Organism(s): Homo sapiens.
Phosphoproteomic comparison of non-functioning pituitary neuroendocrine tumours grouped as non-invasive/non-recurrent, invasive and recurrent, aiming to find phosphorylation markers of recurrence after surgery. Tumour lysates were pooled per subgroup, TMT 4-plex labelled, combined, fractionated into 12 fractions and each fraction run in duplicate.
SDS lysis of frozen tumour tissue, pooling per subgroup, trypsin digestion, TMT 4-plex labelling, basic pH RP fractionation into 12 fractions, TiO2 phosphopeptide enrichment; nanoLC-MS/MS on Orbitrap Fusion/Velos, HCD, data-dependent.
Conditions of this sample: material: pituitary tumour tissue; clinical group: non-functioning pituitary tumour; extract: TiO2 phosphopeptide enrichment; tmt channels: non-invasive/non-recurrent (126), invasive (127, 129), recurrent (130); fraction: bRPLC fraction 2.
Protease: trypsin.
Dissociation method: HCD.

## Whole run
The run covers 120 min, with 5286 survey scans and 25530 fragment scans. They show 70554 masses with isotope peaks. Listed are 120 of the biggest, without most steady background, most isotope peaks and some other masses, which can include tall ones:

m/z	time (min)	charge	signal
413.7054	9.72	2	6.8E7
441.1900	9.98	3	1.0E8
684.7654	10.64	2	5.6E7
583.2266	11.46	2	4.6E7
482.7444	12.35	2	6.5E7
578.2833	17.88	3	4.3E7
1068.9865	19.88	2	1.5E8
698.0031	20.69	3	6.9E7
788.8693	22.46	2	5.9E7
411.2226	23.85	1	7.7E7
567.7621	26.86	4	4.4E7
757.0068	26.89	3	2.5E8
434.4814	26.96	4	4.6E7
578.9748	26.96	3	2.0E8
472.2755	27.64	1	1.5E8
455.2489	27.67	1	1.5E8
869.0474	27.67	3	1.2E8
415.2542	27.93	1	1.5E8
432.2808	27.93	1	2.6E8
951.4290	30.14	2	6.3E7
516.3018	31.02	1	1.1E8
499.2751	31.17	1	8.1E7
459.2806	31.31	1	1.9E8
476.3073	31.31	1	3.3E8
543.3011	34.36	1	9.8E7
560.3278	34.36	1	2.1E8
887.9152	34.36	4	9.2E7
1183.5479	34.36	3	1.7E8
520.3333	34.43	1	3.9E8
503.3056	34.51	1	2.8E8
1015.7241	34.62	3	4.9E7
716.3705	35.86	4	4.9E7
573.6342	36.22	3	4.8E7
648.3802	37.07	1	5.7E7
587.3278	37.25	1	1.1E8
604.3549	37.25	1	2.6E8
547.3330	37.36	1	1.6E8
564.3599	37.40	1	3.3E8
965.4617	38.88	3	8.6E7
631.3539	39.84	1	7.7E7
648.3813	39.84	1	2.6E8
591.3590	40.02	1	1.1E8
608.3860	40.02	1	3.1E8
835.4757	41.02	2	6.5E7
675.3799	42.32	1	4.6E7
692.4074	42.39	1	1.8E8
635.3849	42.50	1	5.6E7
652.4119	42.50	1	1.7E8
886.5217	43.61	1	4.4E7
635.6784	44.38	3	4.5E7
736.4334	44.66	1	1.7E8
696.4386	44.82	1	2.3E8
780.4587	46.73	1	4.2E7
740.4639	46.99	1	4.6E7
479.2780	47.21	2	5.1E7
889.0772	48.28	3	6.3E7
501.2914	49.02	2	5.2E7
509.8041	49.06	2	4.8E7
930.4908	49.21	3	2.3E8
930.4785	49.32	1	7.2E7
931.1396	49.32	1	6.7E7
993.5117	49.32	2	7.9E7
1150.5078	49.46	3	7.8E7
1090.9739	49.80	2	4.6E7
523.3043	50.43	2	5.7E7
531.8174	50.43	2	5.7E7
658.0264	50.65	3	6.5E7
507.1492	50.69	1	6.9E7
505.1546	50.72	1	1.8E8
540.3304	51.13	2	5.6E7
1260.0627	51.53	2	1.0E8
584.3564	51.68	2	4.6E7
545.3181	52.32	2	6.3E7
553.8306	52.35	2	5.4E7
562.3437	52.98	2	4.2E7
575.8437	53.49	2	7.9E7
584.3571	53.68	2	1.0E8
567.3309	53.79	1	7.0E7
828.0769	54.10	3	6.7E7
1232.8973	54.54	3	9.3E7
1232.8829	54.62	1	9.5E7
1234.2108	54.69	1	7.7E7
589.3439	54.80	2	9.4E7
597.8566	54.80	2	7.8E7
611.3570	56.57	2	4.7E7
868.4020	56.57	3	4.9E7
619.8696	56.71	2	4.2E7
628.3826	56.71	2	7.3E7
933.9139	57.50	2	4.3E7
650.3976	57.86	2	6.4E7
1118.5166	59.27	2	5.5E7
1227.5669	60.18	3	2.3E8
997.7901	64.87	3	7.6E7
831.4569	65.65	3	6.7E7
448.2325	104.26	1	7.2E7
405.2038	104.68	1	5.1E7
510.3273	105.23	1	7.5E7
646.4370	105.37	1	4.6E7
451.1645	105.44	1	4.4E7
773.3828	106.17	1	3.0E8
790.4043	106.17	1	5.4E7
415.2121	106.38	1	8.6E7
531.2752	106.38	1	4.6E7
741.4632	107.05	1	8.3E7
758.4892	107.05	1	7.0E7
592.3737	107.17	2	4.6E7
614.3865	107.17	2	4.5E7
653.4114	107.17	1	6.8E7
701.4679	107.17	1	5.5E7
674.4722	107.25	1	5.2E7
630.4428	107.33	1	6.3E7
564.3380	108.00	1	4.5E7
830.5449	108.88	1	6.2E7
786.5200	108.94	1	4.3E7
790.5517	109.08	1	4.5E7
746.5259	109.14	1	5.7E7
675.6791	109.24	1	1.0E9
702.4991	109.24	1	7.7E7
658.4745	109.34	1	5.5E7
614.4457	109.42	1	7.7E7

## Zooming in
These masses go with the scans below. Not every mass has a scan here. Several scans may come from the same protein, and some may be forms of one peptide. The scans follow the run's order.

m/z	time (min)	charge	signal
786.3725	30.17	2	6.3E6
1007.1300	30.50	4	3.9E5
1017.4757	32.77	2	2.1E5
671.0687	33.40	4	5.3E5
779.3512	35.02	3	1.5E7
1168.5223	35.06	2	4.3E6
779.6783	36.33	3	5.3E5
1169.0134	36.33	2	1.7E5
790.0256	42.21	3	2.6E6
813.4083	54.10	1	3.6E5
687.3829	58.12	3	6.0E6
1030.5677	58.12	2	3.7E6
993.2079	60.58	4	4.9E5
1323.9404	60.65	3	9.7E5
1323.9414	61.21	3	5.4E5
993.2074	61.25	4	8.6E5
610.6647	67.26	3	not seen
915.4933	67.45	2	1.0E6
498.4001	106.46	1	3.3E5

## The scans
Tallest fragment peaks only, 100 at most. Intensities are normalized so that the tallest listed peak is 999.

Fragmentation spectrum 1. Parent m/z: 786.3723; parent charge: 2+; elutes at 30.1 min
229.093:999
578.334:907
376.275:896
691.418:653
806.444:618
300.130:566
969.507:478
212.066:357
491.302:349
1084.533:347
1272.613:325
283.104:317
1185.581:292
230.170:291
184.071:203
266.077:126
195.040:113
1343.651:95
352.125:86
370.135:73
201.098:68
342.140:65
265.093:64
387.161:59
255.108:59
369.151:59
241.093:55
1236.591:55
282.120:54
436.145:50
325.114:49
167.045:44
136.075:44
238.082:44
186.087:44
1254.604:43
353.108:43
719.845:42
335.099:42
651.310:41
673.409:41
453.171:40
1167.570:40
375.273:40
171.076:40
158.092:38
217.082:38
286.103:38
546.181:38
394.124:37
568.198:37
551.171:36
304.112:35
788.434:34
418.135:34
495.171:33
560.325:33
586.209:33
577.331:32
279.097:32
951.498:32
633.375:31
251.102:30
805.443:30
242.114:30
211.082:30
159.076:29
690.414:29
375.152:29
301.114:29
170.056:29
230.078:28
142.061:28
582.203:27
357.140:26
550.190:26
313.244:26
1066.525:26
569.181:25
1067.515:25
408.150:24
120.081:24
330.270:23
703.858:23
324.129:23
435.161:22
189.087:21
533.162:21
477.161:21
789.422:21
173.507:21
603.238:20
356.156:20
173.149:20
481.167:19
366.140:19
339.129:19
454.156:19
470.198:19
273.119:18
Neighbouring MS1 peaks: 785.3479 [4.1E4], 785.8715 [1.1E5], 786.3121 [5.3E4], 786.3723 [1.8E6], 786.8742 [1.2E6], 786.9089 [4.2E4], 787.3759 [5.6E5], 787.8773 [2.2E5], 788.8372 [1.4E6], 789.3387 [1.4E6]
Suggested sequence: NNASTDYDLSDK(+229.16)
Probability: 0.99
Other contenders: none found
Source protein: Large ribosomal subunit protein uL3 (RPL3, P39023)
Matched peaks: imm. Y (136.075); NA-CO internal (158.092); AS internal (159.076); ST-H2O internal (171.076); NA internal (186.087); ST internal (189.087); a_2 (201.098); b_2-H2O (211.082); b_2-NH3 (212.066); TD internal (217.082); b_2 (229.093); tag ion (230.170); DY-CO internal (251.102); NAS-H2O internal (255.108); NAS internal (273.119); DY internal (279.097); b_3-H2O (282.120); b_3-NH3 (283.104); STD-H2O internal (286.103); b_3 (300.130); STD internal (304.112); b_4-H2O (369.151); b_4-NH3 (370.135); ASTD internal (375.152); y_1 (376.275); b_4 (387.161); DYD internal (394.124); b_5-H2O (470.198); y_2 (491.302); TDYD internal (495.171); y_3-H2O (560.325); y_3 (578.334); b_6-NH3 (586.209); b_6 (603.238); y_4-H2O (673.409); y_4 (691.418); y_5-H2O (788.434); y_5-NH3 (789.422); y_5 (806.444); y_6-H2O (951.498); y_6 (969.507); y_7-H2O (1066.525); y_7-NH3 (1067.515); y_7 (1084.533); y_8-H2O (1167.570); y_8 (1185.581); y_9-H2O (1254.604); y_9 (1272.613); y_10 (1343.651)

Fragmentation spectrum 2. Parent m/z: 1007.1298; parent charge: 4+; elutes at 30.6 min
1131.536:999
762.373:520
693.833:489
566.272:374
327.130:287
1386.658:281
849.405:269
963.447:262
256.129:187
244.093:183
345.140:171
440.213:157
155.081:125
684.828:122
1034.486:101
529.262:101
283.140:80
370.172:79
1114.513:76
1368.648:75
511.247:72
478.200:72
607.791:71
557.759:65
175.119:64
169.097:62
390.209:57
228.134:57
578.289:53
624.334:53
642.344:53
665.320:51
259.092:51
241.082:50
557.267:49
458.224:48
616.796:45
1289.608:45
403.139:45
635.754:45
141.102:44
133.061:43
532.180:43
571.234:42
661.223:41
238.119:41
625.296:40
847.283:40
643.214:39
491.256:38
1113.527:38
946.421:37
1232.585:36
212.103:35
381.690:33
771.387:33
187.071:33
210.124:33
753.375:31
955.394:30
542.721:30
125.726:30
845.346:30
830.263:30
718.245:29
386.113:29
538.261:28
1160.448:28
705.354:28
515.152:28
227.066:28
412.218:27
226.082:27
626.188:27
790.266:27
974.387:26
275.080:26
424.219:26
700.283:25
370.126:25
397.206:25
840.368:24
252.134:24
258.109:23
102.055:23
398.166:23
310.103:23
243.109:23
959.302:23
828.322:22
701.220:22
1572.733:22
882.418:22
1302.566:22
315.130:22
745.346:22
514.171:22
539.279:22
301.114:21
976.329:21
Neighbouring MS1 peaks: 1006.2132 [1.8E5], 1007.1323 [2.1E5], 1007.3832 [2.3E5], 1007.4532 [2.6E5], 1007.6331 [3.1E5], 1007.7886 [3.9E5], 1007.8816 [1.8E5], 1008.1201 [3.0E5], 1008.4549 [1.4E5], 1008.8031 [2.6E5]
Suggested sequence: (+229.16)-GHDGEDDEGEEEEEEEEEEEEASTEY(+79.97)GHQAHR
Probability: 0.75
Other contenders: (+229.16)-GHDGEDDEGEEEEEEEEEEEEAS(+79.97)TEYGHQAHR - 0.10
Source protein: Sarcoplasmic reticulum histidine-rich calcium-binding protein (HRC, P23327)
Matched peaks, assuming the first: imm. E (102.055); y_1 (175.119); b_7++ (478.200); b_3 (539.279); b_8++ (542.721); b_9++ (571.234); b_4-H2O (578.289); b_10++ (635.754); y_6 (705.354); b_6 (840.368); b_7 (955.394)

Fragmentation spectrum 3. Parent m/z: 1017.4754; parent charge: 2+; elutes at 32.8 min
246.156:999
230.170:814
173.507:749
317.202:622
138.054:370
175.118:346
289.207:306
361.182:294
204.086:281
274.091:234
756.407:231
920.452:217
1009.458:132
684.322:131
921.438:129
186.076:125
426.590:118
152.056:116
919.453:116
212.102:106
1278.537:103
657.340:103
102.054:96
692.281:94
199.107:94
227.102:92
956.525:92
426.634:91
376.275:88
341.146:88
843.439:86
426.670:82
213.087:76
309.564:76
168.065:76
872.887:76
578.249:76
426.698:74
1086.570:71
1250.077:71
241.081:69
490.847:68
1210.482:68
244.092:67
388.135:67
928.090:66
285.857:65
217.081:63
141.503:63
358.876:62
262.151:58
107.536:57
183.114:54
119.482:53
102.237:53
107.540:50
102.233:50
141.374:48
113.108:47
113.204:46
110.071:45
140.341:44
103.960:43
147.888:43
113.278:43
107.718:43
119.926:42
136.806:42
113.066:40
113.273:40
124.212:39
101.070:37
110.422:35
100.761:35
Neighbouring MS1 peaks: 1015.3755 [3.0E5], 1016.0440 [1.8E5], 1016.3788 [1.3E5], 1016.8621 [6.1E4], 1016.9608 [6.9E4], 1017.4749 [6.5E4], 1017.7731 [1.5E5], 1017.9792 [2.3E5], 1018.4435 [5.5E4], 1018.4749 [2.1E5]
Suggested sequence: (+229.16)-SPNEVSLEQESEDDAR
Probability: 0.99
Other contenders: none found
Source protein: FERM, ARHGEF and pleckstrin domain-containing protein 2 (FARP2, O94887)
Matched peaks: imm. Q (101.070); imm. E (102.054); y_1 (175.118); tag ion (230.170); y_2 (246.156); a_1 (289.207); b_1 (317.202); PNE internal (341.146); y_3 (361.182); b_4 (657.340); y_6 (692.281); b_5 (756.407); b_6 (843.439); b_7 (956.525); y_11 (1278.537)

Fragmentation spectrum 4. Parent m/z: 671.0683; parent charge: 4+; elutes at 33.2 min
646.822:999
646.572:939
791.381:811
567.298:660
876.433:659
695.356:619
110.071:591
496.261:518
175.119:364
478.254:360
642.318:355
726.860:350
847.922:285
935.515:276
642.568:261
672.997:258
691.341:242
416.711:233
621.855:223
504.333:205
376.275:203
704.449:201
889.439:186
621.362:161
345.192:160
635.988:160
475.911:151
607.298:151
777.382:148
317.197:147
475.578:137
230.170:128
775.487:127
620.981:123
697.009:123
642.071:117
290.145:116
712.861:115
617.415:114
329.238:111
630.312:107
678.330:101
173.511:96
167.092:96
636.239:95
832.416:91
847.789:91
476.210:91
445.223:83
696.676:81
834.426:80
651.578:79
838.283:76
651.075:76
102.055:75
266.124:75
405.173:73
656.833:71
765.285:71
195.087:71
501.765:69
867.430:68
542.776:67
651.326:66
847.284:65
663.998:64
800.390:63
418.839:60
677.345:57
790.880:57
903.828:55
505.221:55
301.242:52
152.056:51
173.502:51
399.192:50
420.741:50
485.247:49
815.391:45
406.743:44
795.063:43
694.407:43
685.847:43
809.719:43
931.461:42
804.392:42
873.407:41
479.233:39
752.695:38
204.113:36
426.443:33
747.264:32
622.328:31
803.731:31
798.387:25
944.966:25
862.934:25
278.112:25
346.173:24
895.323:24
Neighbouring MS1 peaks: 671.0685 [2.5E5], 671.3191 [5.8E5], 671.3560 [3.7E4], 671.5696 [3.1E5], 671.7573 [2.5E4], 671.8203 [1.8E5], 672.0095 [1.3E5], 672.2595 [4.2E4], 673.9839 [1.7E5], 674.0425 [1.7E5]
Suggested sequence: (+229.16)-VPREEDEEVS(+79.97)AELGHQAPSHR
Probability: 0.99
Other contenders: none found
Source protein: Sarcoplasmic reticulum histidine-rich calcium-binding protein (HRC, P23327)
Matched peaks: imm. E (102.055); imm. H (110.071); GH-CO internal (167.092); y_1 (175.119); GH internal (195.087); tag ion (230.170); HQ internal (266.124); a_1 (301.242); b_1 (329.238); y_7++ (416.711); b_5++ (420.741); y_8++ (445.223); b_6++ (478.254); y_4-NH3 (479.233); y_4 (496.261); y_9++ (501.765); b_7++ (542.776); y_5 (567.298); b_8++ (607.298); precursor-H3PO4++++ (646.572); precursor-H3PO4++++ 13C (646.822); b_9++ (656.833); y_6-H2O (677.345); y_6-NH3 (678.330); y_13-H3PO4++ (685.847); b_10-H3PO4++ (691.341); b_4-NH3 (694.407); y_6 (695.356); b_11-H3PO4++ (726.860); b_12-H3PO4++ (791.381); y_7-NH3 (815.391); y_7 (832.416); b_13-H3PO4++ (847.922); b_14-H3PO4++ (876.433); y_8 (889.439); b_15-H3PO4++ (944.966)

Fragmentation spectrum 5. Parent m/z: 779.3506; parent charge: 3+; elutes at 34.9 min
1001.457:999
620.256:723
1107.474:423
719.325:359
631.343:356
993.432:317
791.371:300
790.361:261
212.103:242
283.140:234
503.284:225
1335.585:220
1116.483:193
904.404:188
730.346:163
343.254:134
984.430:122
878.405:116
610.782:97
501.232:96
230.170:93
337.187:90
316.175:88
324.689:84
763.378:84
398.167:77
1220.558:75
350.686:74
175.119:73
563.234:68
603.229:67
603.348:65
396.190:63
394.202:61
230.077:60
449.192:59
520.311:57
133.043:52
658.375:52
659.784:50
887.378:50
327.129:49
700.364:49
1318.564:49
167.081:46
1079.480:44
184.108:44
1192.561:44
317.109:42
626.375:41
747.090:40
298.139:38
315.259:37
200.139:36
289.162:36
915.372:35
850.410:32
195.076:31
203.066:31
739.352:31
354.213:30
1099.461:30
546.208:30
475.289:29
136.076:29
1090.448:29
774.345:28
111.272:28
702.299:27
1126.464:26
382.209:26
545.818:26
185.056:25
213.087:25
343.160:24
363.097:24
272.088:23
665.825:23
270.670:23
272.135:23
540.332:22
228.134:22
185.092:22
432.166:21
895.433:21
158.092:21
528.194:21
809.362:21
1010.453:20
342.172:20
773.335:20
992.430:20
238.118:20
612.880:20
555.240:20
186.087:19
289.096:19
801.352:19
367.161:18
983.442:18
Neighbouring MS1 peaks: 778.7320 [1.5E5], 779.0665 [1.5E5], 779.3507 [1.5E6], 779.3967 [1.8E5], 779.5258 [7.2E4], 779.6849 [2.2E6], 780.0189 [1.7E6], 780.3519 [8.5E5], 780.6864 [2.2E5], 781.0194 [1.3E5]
Suggested sequence: (+229.16)-LC(+57.02)QC(+57.02)SDNIDPNAVGNC(+57.02)NR
Probability: 0.99
Other contenders: none found
Source protein: Laminin subunit gamma-1 (LAMC1, P11047)
Matched peaks: imm. C(cam) (133.043); y_1-NH3 (158.092); y_1 (175.119); PN-CO internal (184.108); SD-H2O internal (185.056); DP-CO internal (185.092); NA internal (186.087); NI-CO internal (200.139); SD internal (203.066); PN internal (212.103); DP internal (213.087); NI internal (228.134); DN internal (230.077); tag ion (230.170); y_2-NH3 (272.135); PNA internal (283.140); C(+57.02)Q internal (289.096); y_2 (289.162); a_1 (315.259); SDN internal (317.109); DPN internal (327.129); DNI internal (343.160); b_1 (343.254); C(+57.02)SD internal (363.097); PNAV internal (382.209); DPNA internal (398.167); y_3-NH3 (432.166); y_3 (449.192); a_2 (475.289); y_9++ (501.232); b_2 (503.284); y_4-NH3 (546.208); y_4 (563.234); y_5-NH3 (603.229); a_3 (603.348); y_5 (620.256); b_3 (631.343); y_6-NH3 (702.299); y_6 (719.325); a_4 (763.378); y_14++ (773.335); b_4-NH3 (774.345); y_7 (790.361); b_4 (791.371); a_5 (850.410); b_5 (878.405); y_8-NH3 (887.378); y_8 (904.404); y_9-NH3 (984.430); b_6 (993.432); y_9 (1001.457); a_7 (1079.480); b_7-NH3 (1090.448); y_10-NH3 (1099.461); b_7 (1107.474); y_10 (1116.483); a_8 (1192.561); b_8 (1220.558); b_9-NH3 (1318.564); b_9 (1335.585)

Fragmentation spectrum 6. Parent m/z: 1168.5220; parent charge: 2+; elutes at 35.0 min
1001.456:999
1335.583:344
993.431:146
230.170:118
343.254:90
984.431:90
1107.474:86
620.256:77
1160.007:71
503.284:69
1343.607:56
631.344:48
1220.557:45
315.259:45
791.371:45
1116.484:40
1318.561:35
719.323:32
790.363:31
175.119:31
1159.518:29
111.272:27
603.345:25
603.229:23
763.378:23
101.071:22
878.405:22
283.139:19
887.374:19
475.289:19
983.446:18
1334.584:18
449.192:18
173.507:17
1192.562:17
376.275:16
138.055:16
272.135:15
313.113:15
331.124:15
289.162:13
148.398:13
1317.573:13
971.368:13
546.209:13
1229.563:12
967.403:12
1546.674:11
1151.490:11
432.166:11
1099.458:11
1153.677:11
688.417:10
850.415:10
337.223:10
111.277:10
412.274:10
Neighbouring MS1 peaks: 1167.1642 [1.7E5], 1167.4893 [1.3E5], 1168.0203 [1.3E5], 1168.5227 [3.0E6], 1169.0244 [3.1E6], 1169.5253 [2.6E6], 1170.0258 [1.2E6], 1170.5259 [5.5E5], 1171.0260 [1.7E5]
The same neutral mass as scan 5, at another charge and at about the same time. Recurring here: that scan's y_1, y_2, y_3, y_5, y_6, y_7, y_9 and y_10.
Suggested sequence: (+229.16)-LC(+57.02)QC(+57.02)SDNIDPNAVGNC(+57.02)NR
Probability: 0.99
Other contenders: none found
Source protein: Laminin subunit gamma-1 (LAMC1, P11047)
Matched peaks: imm. Q (101.071); y_1 (175.119); tag ion (230.170); y_2-NH3 (272.135); PNA internal (283.139); y_2 (289.162); a_1 (315.259); b_1 (343.254); y_3-NH3 (432.166); y_3 (449.192); a_2 (475.289); b_2 (503.284); y_4-NH3 (546.209); y_5-NH3 (603.229); a_3 (603.345); y_5 (620.256); b_3 (631.344); y_6 (719.323); a_4 (763.378); y_7 (790.363); b_4 (791.371); a_5 (850.415); b_5 (878.405); y_8-NH3 (887.374); y_9-NH3 (984.431); b_6 (993.431); y_9 (1001.456); y_10-NH3 (1099.458); b_7 (1107.474); y_10 (1116.484); precursor-H2O++ (1159.518); precursor-NH3++ (1160.007); a_8 (1192.562); b_8 (1220.557); y_11 (1229.563); b_9-H2O (1317.573); b_9-NH3 (1318.561); b_9 (1335.583); y_12 (1343.607); b_11 (1546.674)

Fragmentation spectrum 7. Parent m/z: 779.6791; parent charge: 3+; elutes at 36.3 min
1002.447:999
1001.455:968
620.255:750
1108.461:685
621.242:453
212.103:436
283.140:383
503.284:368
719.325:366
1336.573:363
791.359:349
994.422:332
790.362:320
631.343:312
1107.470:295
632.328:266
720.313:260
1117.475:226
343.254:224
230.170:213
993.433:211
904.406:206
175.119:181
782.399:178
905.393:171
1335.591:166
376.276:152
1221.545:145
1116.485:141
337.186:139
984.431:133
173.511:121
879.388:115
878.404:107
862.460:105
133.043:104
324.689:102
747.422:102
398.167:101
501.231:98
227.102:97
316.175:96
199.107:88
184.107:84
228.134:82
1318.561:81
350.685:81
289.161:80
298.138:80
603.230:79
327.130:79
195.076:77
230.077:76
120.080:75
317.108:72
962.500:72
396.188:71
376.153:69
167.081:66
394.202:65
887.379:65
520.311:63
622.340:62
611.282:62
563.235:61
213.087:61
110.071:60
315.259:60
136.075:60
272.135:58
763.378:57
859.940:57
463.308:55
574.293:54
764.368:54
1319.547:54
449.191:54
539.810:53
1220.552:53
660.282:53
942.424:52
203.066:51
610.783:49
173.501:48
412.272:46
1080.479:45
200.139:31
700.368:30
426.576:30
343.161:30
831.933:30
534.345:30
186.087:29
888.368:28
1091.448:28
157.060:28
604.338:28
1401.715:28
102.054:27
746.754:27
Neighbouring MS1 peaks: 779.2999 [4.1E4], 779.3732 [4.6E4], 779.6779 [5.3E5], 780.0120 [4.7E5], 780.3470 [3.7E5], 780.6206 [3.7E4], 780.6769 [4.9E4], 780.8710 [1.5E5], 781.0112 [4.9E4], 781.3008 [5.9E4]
Relative to scan 5, this peptide measures about 0.99 Da heavier. Recurring here: that scan's y_4, y_5, y_6, y_7, y_8, y_9, y_9++ and y_10. Moved by the same mass: that scan's b_7 to 1108.461, b_8 to 1221.545, b_9 to 1336.573.
Suggested sequence: (+229.16)-LC(+57.02)QC(+57.02)SDN(+0.98)IDPNAVGNC(+57.02)NR
Probability: 0.95
Other contenders: none found
Source protein: Laminin subunit gamma-1 (LAMC1, P11047)
Matched peaks: imm. C(cam) (133.043); y_1 (175.119); PN-CO internal (184.107); NA internal (186.087); SD internal (203.066); PN internal (212.103); DP internal (213.087); AVG internal (228.134); tag ion (230.170); y_2-NH3 (272.135); PNA internal (283.140); y_2 (289.161); a_1 (315.259); DPN internal (327.130); b_1 (343.254); DPNA internal (398.167); y_3 (449.191); y_9++ (501.231); b_2 (503.284); y_4 (563.235); y_5-NH3 (603.230); y_5 (620.255); b_3 (631.343); y_6 (719.325); y_7 (790.362); b_5 (878.404); y_8-NH3 (887.379); y_8 (904.406); y_9-NH3 (984.431); b_6 (993.433); y_9 (1001.455); b_7 (1108.461); y_10 (1116.485); b_8 (1221.545); b_9-H2O (1318.561); b_9-NH3 (1319.547); b_9 (1336.573)

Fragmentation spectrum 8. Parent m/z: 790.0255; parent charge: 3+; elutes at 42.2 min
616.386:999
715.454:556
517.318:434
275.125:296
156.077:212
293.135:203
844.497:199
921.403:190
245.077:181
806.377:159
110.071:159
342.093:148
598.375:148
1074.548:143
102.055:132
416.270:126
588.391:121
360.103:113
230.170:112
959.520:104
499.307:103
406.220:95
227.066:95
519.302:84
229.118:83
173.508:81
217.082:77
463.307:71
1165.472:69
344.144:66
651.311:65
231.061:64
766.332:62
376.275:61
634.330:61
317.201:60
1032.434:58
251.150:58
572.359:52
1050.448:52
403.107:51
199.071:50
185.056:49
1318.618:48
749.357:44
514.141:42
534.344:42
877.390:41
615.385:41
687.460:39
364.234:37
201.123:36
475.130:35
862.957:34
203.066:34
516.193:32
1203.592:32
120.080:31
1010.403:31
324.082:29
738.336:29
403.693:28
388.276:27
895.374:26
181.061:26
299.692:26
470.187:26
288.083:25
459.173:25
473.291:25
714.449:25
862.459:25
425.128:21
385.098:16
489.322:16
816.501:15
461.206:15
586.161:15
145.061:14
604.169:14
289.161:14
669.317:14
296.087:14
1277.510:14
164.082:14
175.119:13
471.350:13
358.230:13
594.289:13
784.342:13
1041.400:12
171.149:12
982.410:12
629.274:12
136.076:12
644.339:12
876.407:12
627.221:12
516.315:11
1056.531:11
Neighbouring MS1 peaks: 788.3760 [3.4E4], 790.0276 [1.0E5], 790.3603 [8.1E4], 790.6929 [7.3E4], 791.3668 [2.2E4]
Suggested sequence: unknown

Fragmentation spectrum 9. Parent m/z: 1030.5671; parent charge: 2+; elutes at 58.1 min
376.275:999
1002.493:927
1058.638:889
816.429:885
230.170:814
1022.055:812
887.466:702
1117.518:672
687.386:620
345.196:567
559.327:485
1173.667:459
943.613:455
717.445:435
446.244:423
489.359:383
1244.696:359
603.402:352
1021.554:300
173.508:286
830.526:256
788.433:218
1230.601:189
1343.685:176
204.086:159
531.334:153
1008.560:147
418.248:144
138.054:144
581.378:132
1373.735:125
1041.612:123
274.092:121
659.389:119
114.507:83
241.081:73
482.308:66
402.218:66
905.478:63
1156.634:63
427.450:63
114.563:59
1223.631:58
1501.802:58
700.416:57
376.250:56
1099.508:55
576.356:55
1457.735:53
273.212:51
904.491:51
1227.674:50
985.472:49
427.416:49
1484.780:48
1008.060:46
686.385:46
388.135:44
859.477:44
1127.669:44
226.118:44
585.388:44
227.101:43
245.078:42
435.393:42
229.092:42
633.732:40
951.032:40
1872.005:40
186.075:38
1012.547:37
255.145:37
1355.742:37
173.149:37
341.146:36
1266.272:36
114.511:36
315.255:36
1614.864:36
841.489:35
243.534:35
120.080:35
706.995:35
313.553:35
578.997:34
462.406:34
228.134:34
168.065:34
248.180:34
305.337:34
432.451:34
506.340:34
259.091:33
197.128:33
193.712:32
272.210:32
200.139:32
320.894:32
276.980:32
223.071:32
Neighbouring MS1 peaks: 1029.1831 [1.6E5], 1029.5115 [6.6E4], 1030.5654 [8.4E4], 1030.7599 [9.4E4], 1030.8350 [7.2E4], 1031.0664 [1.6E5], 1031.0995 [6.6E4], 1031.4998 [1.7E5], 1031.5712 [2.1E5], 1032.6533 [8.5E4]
Suggested sequence: (+229.16)-DTLQEAN(+0.98)DILNNLK(+229.16)
Probability: 0.99
Other contenders: none found
Source protein: Laminin subunit gamma-1 (LAMC1, P11047)
Matched peaks: LN-CO internal (200.139); LN internal (228.134); NN internal (229.092); tag ion (230.170); b_1 (345.196); y_1 (376.275); a_2 (418.248); b_2 (446.244); y_2 (489.359); a_3 (531.334); b_3 (559.327); y_3-H2O (585.388); y_3 (603.402); a_4 (659.389); b_4 (687.386); y_4-NH3 (700.416); y_4 (717.445); a_5 (788.433); b_5 (816.429); y_5 (830.526); b_6 (887.466); y_6 (943.613); b_7-NH3 (985.472); b_7 (1002.493); precursor-H2O++ (1021.554); precursor-NH3++ (1022.055); y_7-NH3 (1041.612); y_7 (1058.638); b_8-H2O (1099.508); b_8 (1117.518); y_8-NH3 (1156.634); y_8 (1173.667); y_9-NH3 (1227.674); b_9 (1230.601); y_9 (1244.696); b_10 (1343.685); y_10-H2O (1355.742); y_10 (1373.735); b_11 (1457.735); y_11-NH3 (1484.780); y_11 (1501.802)

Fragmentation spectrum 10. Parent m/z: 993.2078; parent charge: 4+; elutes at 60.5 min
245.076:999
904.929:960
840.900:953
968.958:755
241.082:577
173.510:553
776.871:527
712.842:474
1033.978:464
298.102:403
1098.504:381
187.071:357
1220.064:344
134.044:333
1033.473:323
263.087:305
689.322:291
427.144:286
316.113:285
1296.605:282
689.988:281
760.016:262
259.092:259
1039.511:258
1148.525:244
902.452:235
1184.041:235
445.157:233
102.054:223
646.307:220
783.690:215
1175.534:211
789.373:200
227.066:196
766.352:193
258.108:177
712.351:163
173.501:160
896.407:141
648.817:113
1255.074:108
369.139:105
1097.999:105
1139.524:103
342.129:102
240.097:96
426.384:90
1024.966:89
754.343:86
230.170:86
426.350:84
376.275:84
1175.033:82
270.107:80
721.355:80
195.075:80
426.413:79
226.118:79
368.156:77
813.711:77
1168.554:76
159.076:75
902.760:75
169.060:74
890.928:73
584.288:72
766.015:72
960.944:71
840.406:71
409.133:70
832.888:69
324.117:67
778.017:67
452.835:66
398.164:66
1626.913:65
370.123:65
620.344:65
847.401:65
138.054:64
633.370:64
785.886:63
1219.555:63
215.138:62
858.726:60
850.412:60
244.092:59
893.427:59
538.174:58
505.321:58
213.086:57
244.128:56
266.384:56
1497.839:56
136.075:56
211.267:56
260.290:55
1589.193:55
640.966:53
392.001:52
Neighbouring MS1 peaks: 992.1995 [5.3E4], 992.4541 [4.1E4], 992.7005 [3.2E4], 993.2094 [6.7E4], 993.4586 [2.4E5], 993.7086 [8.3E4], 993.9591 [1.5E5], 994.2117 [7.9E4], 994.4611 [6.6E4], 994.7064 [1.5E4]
Suggested sequence: (+229.16)-AAC(+57.02)EQLHQ(+0.98)QQQQQQEETAAATLLLQGEEEGEED
Probability: 0.65
Other contenders: (+229.16)-AAC(+57.02)EQLHQQ(+0.98)QQQQQEETAAATLLLQGEEEGEED - 0.30
Source protein: Transcriptional activator protein Pur-alpha (PURA, Q00577)
Matched peaks, assuming the first: imm. E (102.054); y_1 (134.044); GE-CO internal (159.076); GE-H2O internal (169.060); GE internal (187.071); TL internal (215.138); TAA-H2O internal (226.118); tag ion (230.170); EQ-H2O internal (240.097); EE-H2O internal (241.082); TAA internal (244.128); y_2-H2O (245.076); EQ internal (258.108); EE internal (259.092); y_2 (263.087); GEE-H2O internal (298.102); GEE internal (316.113); GEEE internal (445.157); b_9++ (648.817); b_10++ (712.842); b_11++ (776.871); b_5 (789.373); b_12++ (840.900); b_13-NH3++ (896.407); b_6 (902.452); b_13++ (904.929); b_14++ (968.958); b_15-NH3++ (1024.966); b_15++ (1033.473); b_15++ 13C (1033.978); b_7 (1039.511); b_16++ (1097.999); b_17-H2O++ (1139.524); b_17++ (1148.525); b_8 (1168.554); b_18-H2O++ (1175.033); b_18-NH3++ (1175.534); b_18++ (1184.041); b_19++ (1219.555); b_20++ (1255.074); b_9 (1296.605)

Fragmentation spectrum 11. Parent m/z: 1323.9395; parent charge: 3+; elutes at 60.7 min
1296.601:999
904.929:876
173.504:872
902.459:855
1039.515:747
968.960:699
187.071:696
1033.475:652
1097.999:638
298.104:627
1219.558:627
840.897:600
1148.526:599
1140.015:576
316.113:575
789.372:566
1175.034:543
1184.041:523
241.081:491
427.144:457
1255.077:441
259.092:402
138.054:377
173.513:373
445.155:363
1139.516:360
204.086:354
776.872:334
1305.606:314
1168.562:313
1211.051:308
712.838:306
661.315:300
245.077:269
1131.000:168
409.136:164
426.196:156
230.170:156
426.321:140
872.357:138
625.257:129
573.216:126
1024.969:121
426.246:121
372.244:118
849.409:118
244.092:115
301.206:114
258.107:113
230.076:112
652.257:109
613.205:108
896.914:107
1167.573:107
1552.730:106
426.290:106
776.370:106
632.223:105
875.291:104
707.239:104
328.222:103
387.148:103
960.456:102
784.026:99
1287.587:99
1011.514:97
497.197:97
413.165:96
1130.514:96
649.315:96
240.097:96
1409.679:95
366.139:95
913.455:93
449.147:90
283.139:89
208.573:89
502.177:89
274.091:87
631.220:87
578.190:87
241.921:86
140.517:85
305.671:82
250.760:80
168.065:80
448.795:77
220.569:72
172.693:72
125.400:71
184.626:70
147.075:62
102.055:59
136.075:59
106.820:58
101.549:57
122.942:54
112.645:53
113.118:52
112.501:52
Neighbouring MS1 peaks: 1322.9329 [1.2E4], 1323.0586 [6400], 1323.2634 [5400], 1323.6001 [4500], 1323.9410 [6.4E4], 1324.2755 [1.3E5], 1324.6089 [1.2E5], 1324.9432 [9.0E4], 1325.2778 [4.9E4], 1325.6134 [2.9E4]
Suggested sequence: (+229.16)-AAC(+57.02)EQLHQ(+0.98)QQQQQQEETAAATLLLQGEEEGEED
Probability: 0.70
Other contenders: (+229.16)-AAC(+57.02)EQLHQQ(+0.98)QQQQQEETAAATLLLQGEEEGEED - 0.20; (+229.16)-AAC(+57.02)EQLHQQQ(+0.98)QQQQEETAAATLLLQGEEEGEED - 0.05
Source protein: Transcriptional activator protein Pur-alpha (PURA, Q00577)
Matched peaks, assuming the first: imm. E (102.055); GE internal (187.071); tag ion (230.170); EQ-H2O internal (240.097); EE-H2O internal (241.081); y_2-H2O (245.077); EQ internal (258.107); EE internal (259.092); GEE-H2O internal (298.104); b_1 (301.206); GEE internal (316.113); TLL internal (328.222); b_2 (372.244); QEE internal (387.148); GEEE internal (445.155); y_4 (449.147); y_5 (578.190); b_4 (661.315); y_6 (707.239); b_10++ (712.838); b_11++ (776.872); b_5 (789.372); b_12++ (840.897); y_8-H2O (875.291); b_6 (902.459); b_13++ (904.929); b_14-NH3++ (960.456); b_14++ (968.960); a_7 (1011.514); b_15-NH3++ (1024.969); b_15++ (1033.475); b_7 (1039.515); b_16++ (1097.999); b_17-H2O++ (1139.516); b_17-NH3++ (1140.015); b_17++ (1148.526); b_8 (1168.562); b_18-H2O++ (1175.034); b_18++ (1184.041); b_19-NH3++ (1211.051); b_19++ (1219.558); b_20++ (1255.077); b_9 (1296.601); b_21++ (1305.606); b_23-H2O++ (1409.679); b_11 (1552.730)

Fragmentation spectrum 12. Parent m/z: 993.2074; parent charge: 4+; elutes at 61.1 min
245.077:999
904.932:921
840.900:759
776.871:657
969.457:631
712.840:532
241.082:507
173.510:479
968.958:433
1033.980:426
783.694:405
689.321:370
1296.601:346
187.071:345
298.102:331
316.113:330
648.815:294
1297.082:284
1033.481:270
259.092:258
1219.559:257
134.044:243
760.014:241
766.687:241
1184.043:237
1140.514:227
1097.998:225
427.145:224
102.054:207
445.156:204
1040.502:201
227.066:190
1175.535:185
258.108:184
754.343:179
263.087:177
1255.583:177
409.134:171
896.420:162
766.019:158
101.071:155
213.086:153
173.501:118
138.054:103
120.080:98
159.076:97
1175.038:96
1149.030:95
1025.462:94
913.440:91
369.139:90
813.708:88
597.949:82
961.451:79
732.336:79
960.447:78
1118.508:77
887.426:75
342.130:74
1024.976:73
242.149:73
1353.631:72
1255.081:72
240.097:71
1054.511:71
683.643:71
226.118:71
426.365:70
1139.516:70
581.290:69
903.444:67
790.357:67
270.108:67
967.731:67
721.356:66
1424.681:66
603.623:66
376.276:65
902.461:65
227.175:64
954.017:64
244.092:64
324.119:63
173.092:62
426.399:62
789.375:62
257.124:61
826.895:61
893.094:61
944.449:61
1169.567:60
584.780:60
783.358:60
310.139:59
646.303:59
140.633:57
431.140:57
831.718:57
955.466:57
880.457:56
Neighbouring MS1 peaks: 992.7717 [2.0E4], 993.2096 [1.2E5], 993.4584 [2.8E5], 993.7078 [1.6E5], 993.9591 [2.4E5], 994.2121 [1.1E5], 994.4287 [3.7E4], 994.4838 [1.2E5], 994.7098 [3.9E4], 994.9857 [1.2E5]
Suggested sequence: (+229.16)-AAC(+57.02)EQ(+0.98)LHQQQQQQQEETAAATLLLQGEEEGEED
Probability: 0.85
Other contenders: none found
Source protein: Transcriptional activator protein Pur-alpha (PURA, Q00577)
Matched peaks: imm. Q (101.071); imm. E (102.054); y_1 (134.044); GE-CO internal (159.076); TA internal (173.092); GE internal (187.071); LL internal (227.175); QE-H2O internal (240.097); EQ(+0.98)-H2O internal (241.082); LQ internal (242.149); y_2-H2O (245.077); QQ internal (257.124); QE internal (258.108); EQ(+0.98) internal (259.092); y_2 (263.087); GEE-H2O internal (298.102); GEE internal (316.113); y_4-H2O (431.140); GEEE internal (445.156); b_8++ (584.780); b_9++ (648.815); b_10++ (712.840); b_11++ (776.871); b_5 (790.357); b_12++ (840.900); b_13-NH3++ (896.420); b_6 (903.444); b_13++ (904.932); b_14-NH3++ (960.447); b_14++ (968.958); b_14++ 13C (969.457); b_15-NH3++ (1024.976); b_15++ (1033.481); b_15++ 13C (1033.980); b_7 (1040.502); b_16++ (1097.998); b_17-H2O++ (1139.516); b_18-H2O++ (1175.038); b_18-NH3++ (1175.535); b_18++ (1184.043); b_19++ (1219.559); b_20++ (1255.081); b_20++ 13C (1255.583); b_21-NH3++ (1297.082); b_22-NH3++ (1353.631); b_10 (1424.681)

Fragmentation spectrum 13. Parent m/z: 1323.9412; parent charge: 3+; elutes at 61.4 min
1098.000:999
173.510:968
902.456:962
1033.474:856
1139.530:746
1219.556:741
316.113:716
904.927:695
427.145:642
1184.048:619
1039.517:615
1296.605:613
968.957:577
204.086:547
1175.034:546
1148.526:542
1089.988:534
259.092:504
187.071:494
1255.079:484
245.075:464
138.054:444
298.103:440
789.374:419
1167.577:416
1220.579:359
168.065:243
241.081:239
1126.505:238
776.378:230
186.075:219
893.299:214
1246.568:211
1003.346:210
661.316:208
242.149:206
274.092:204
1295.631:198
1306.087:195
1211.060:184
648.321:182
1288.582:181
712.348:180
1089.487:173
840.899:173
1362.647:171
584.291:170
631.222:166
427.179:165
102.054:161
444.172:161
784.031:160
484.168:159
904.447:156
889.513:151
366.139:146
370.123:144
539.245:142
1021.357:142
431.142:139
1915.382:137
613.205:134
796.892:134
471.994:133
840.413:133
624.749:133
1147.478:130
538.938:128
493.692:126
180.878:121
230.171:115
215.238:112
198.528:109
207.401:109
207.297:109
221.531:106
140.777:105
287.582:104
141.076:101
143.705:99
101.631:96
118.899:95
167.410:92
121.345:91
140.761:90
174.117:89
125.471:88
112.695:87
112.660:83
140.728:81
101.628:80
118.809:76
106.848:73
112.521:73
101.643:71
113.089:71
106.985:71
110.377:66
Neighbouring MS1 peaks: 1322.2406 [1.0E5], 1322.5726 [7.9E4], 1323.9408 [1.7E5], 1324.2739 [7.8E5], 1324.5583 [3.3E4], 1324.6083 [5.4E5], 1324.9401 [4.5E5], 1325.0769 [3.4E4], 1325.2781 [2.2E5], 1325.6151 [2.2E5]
Same neutral mass as scan 12, in a different charge state and at about the same time. A modification may sit on another residue here, which would move the fragments between the two sites. Recurring here: that scan's b_12++, b_13++, b_14++, b_15++, b_16++, b_18++, b_19++ and b_20++.
Suggested sequence: (+229.16)-AAC(+57.02)EQLHQQQQQ(+0.98)QQEETAAATLLLQGEEEGEED
Probability: 0.60
Other contenders: (+229.16)-AAC(+57.02)EQLHQQQQQQ(+0.98)QEETAAATLLLQGEEEGEED - 0.30; (+229.16)-AAC(+57.02)EQLHQQQQQQQ(+0.98)EETAAATLLLQGEEEGEED - 0.05
Source protein: Transcriptional activator protein Pur-alpha (PURA, Q00577)
Matched peaks, assuming the first: imm. E (102.054); GE internal (187.071); tag ion (230.171); EE-H2O internal (241.081); QL internal (242.149); y_2-H2O (245.075); EE internal (259.092); GEE-H2O internal (298.103); GEE internal (316.113); y_4-H2O (431.142); QGEE internal (444.172); b_8++ (584.291); b_9++ (648.321); b_4 (661.316); b_10++ (712.348); b_11++ (776.378); b_5 (789.374); b_12++ (840.899); y_8 (893.299); b_6 (902.456); b_13++ (904.927); b_14++ (968.957); y_9-H2O (1003.346); y_9 (1021.357); b_15++ (1033.474); b_7 (1039.517); b_16-NH3++ (1089.487); b_16++ (1098.000); b_17++ (1148.526); b_8 (1167.577); b_18-H2O++ (1175.034); b_18++ (1184.048); b_19++ (1219.556); b_20-NH3++ (1246.568); b_20++ (1255.079); b_9 (1295.631); b_21-H2O++ (1296.605)

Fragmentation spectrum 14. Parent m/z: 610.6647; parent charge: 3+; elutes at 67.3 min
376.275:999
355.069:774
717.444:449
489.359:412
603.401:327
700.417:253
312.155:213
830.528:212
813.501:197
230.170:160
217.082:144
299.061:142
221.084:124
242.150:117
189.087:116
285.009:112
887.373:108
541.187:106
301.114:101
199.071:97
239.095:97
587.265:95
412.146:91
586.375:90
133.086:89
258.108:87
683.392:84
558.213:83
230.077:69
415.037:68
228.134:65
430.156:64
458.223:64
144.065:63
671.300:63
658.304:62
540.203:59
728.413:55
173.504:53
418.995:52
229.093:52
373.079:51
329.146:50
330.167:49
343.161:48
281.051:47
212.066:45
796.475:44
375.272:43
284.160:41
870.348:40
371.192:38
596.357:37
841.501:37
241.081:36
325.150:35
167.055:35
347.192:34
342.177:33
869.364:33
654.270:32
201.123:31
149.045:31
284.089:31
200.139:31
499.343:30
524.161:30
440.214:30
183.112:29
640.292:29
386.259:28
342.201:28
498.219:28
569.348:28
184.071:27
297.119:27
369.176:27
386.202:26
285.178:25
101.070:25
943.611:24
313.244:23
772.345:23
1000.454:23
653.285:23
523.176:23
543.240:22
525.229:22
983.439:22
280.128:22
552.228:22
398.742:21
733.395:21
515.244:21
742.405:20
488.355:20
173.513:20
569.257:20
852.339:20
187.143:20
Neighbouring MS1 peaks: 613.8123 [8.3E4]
Relative to scan 9, this peptide measures about 230.15 Da lighter. The peaks in common include scan 9's y_1, y_2, y_3, y_4, y_5 and y_6. Moved by the same mass: scan 9's b_7 to 772.345, b_8 to 887.373, b_9 to 1000.454.
Suggested sequence: DTLQEANDILNNLK(+229.16)
Probability: 0.99
Other contenders: none found
Source protein: Laminin subunit gamma-1 (LAMC1, P11047)
Matched peaks: imm. Q (101.070); a_2 (189.087); b_2-H2O (199.071); LN-CO internal (200.139); b_2 (217.082); LN internal (228.134); NN internal (229.093); ND internal (230.077); tag ion (230.170); LQ internal (242.150); QE internal (258.108); AND internal (301.114); b_3-H2O (312.155); QEA internal (329.146); b_3 (330.167); LNN internal (342.177); DIL internal (342.201); NDI internal (343.161); LQE internal (371.192); y_1 (376.275); EAND internal (430.156); b_4-H2O (440.214); b_4 (458.223); y_2 (489.359); b_5-H2O (569.257); y_3-NH3 (586.375); b_5 (587.265); y_3 (603.401); b_6-H2O (640.292); b_6 (658.304); y_4-NH3 (700.417); y_4 (717.444); y_11-NH3++ (742.405); b_7 (772.345); y_5-NH3 (813.501); y_5 (830.528); b_8-H2O (869.364); b_8-NH3 (870.348); b_8 (887.373); y_6 (943.611); b_9-NH3 (983.439); b_9 (1000.454)

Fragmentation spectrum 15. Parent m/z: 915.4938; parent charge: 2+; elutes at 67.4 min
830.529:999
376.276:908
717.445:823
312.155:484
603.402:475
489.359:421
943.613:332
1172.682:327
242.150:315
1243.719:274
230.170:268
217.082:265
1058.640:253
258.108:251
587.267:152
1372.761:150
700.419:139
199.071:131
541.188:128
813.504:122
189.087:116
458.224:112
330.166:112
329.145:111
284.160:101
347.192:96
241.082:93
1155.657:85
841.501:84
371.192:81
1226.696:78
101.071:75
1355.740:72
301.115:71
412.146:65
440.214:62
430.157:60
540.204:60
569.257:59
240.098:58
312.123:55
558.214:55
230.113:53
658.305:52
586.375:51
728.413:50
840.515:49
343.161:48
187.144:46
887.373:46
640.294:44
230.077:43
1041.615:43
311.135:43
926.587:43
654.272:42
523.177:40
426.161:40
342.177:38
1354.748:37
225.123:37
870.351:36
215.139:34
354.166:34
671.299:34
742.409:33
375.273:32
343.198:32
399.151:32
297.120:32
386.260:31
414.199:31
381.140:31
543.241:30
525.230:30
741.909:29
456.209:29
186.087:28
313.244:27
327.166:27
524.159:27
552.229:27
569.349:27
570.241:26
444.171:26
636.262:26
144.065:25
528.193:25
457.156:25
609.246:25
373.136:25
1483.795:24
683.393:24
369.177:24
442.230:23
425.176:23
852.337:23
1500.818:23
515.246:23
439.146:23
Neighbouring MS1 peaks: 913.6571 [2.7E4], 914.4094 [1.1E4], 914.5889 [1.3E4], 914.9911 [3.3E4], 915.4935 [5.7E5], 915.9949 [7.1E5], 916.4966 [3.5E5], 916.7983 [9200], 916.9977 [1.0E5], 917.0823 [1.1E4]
The same neutral mass as scan 14, in a different charge state and at about the same time. The peaks in common include scan 14's b_6, b_8, y_1, y_2, y_3, y_4, y_5 and y_6.
Suggested sequence: DTLQEANDILNNLK(+229.16)
Probability: 0.99
Other contenders: none found
Source protein: Laminin subunit gamma-1 (LAMC1, P11047)
Matched peaks: imm. Q (101.071); AN internal (186.087); TL-CO internal (187.144); a_2 (189.087); b_2-H2O (199.071); TL internal (215.139); b_2 (217.082); ND internal (230.077); QE-CO internal (230.113); tag ion (230.170); QE-H2O internal (240.098); LQ internal (242.150); QE internal (258.108); AND internal (301.115); QEA-H2O internal (311.135); b_3-H2O (312.155); QEA internal (329.145); b_3 (330.166); LNN internal (342.177); NDI internal (343.161); TLQ internal (343.198); LQE internal (371.192); y_1 (376.276); ANDI internal (414.199); EAND internal (430.157); b_4-H2O (440.214); LQEA internal (442.230); b_4 (458.224); y_2 (489.359); b_5-H2O (569.257); b_5-NH3 (570.241); y_3-NH3 (586.375); b_5 (587.267); y_3 (603.402); b_6-H2O (640.294); b_6 (658.305); y_4-NH3 (700.419); y_4 (717.445); y_11-H2O++ (741.909); y_11-H2O++ 13C (742.409); y_5-NH3 (813.504); y_5 (830.529); b_8-NH3 (870.351); b_8 (887.373); y_6-NH3 (926.587); y_6 (943.613); y_7-NH3 (1041.615); y_7 (1058.640); y_8-NH3 (1155.657); y_8 (1172.682); y_9-NH3 (1226.696); y_9 (1243.719); y_10-H2O (1354.748); y_10-NH3 (1355.740); y_10 (1372.761); y_11-NH3 (1483.795); y_11 (1500.818)

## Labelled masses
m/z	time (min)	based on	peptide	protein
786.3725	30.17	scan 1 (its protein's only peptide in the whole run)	NNASTDYDLSDK(+229.16)	RPL3 (rests on one peptide)
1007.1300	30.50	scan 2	(+229.16)-GHDGEDDEGEEEEEEEEEEEEASTEY(+79.97)GHQAHR (site uncertain)	HRC
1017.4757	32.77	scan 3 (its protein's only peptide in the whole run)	(+229.16)-SPNEVSLEQESEDDAR	FARP2 (rests on one peptide)
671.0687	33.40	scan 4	(+229.16)-VPREEDEEVS(+79.97)AELGHQAPSHR	HRC
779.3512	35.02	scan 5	(+229.16)-LC(+57.02)QC(+57.02)SDNIDPNAVGNC(+57.02)NR	LAMC1
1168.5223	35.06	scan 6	(+229.16)-LC(+57.02)QC(+57.02)SDNIDPNAVGNC(+57.02)NR	LAMC1
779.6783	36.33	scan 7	(+229.16)-LC(+57.02)QC(+57.02)SDN(+0.98)IDPNAVGNC(+57.02)NR	LAMC1
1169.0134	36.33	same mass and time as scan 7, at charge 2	(+229.16)-LC(+57.02)QC(+57.02)SDN(+0.98)IDPNAVGNC(+57.02)NR	LAMC1
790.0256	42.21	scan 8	unassigned	-
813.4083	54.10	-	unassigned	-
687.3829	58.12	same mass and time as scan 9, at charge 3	(+229.16)-DTLQEAN(+0.98)DILNNLK(+229.16)	LAMC1
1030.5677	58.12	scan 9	(+229.16)-DTLQEAN(+0.98)DILNNLK(+229.16)	LAMC1
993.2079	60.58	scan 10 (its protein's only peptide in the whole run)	(+229.16)-AAC(+57.02)EQLHQ(+0.98)QQQQQQEETAAATLLLQGEEEGEED (site uncertain)	PURA (rests on one peptide)
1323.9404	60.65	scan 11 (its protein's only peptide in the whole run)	(+229.16)-AAC(+57.02)EQLHQ(+0.98)QQQQQQEETAAATLLLQGEEEGEED (site uncertain)	PURA (rests on one peptide)
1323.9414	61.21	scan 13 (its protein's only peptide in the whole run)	(+229.16)-AAC(+57.02)EQLHQQQQQ(+0.98)QQEETAAATLLLQGEEEGEED (site uncertain)	PURA (rests on one peptide)
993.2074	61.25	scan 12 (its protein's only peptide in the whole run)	(+229.16)-AAC(+57.02)EQ(+0.98)LHQQQQQQQEETAAATLLLQGEEEGEED	PURA (rests on one peptide)
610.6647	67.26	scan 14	DTLQEANDILNNLK(+229.16)	LAMC1
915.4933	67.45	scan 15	DTLQEANDILNNLK(+229.16)	LAMC1
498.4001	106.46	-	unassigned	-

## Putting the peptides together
- Scans 2 and 4: 2 peptides of Sarcoplasmic reticulum histidine-rich calcium-binding protein (HRC, P23327). These scans cover residues 184-215 and 422-442 of its 699 residues.
- Scans 5, 6, 7, 9, 14 and 15: 2 peptides of Laminin subunit gamma-1 (LAMC1, P11047). These scans cover residues 827-844 and 1358-1371 of its 1609 residues.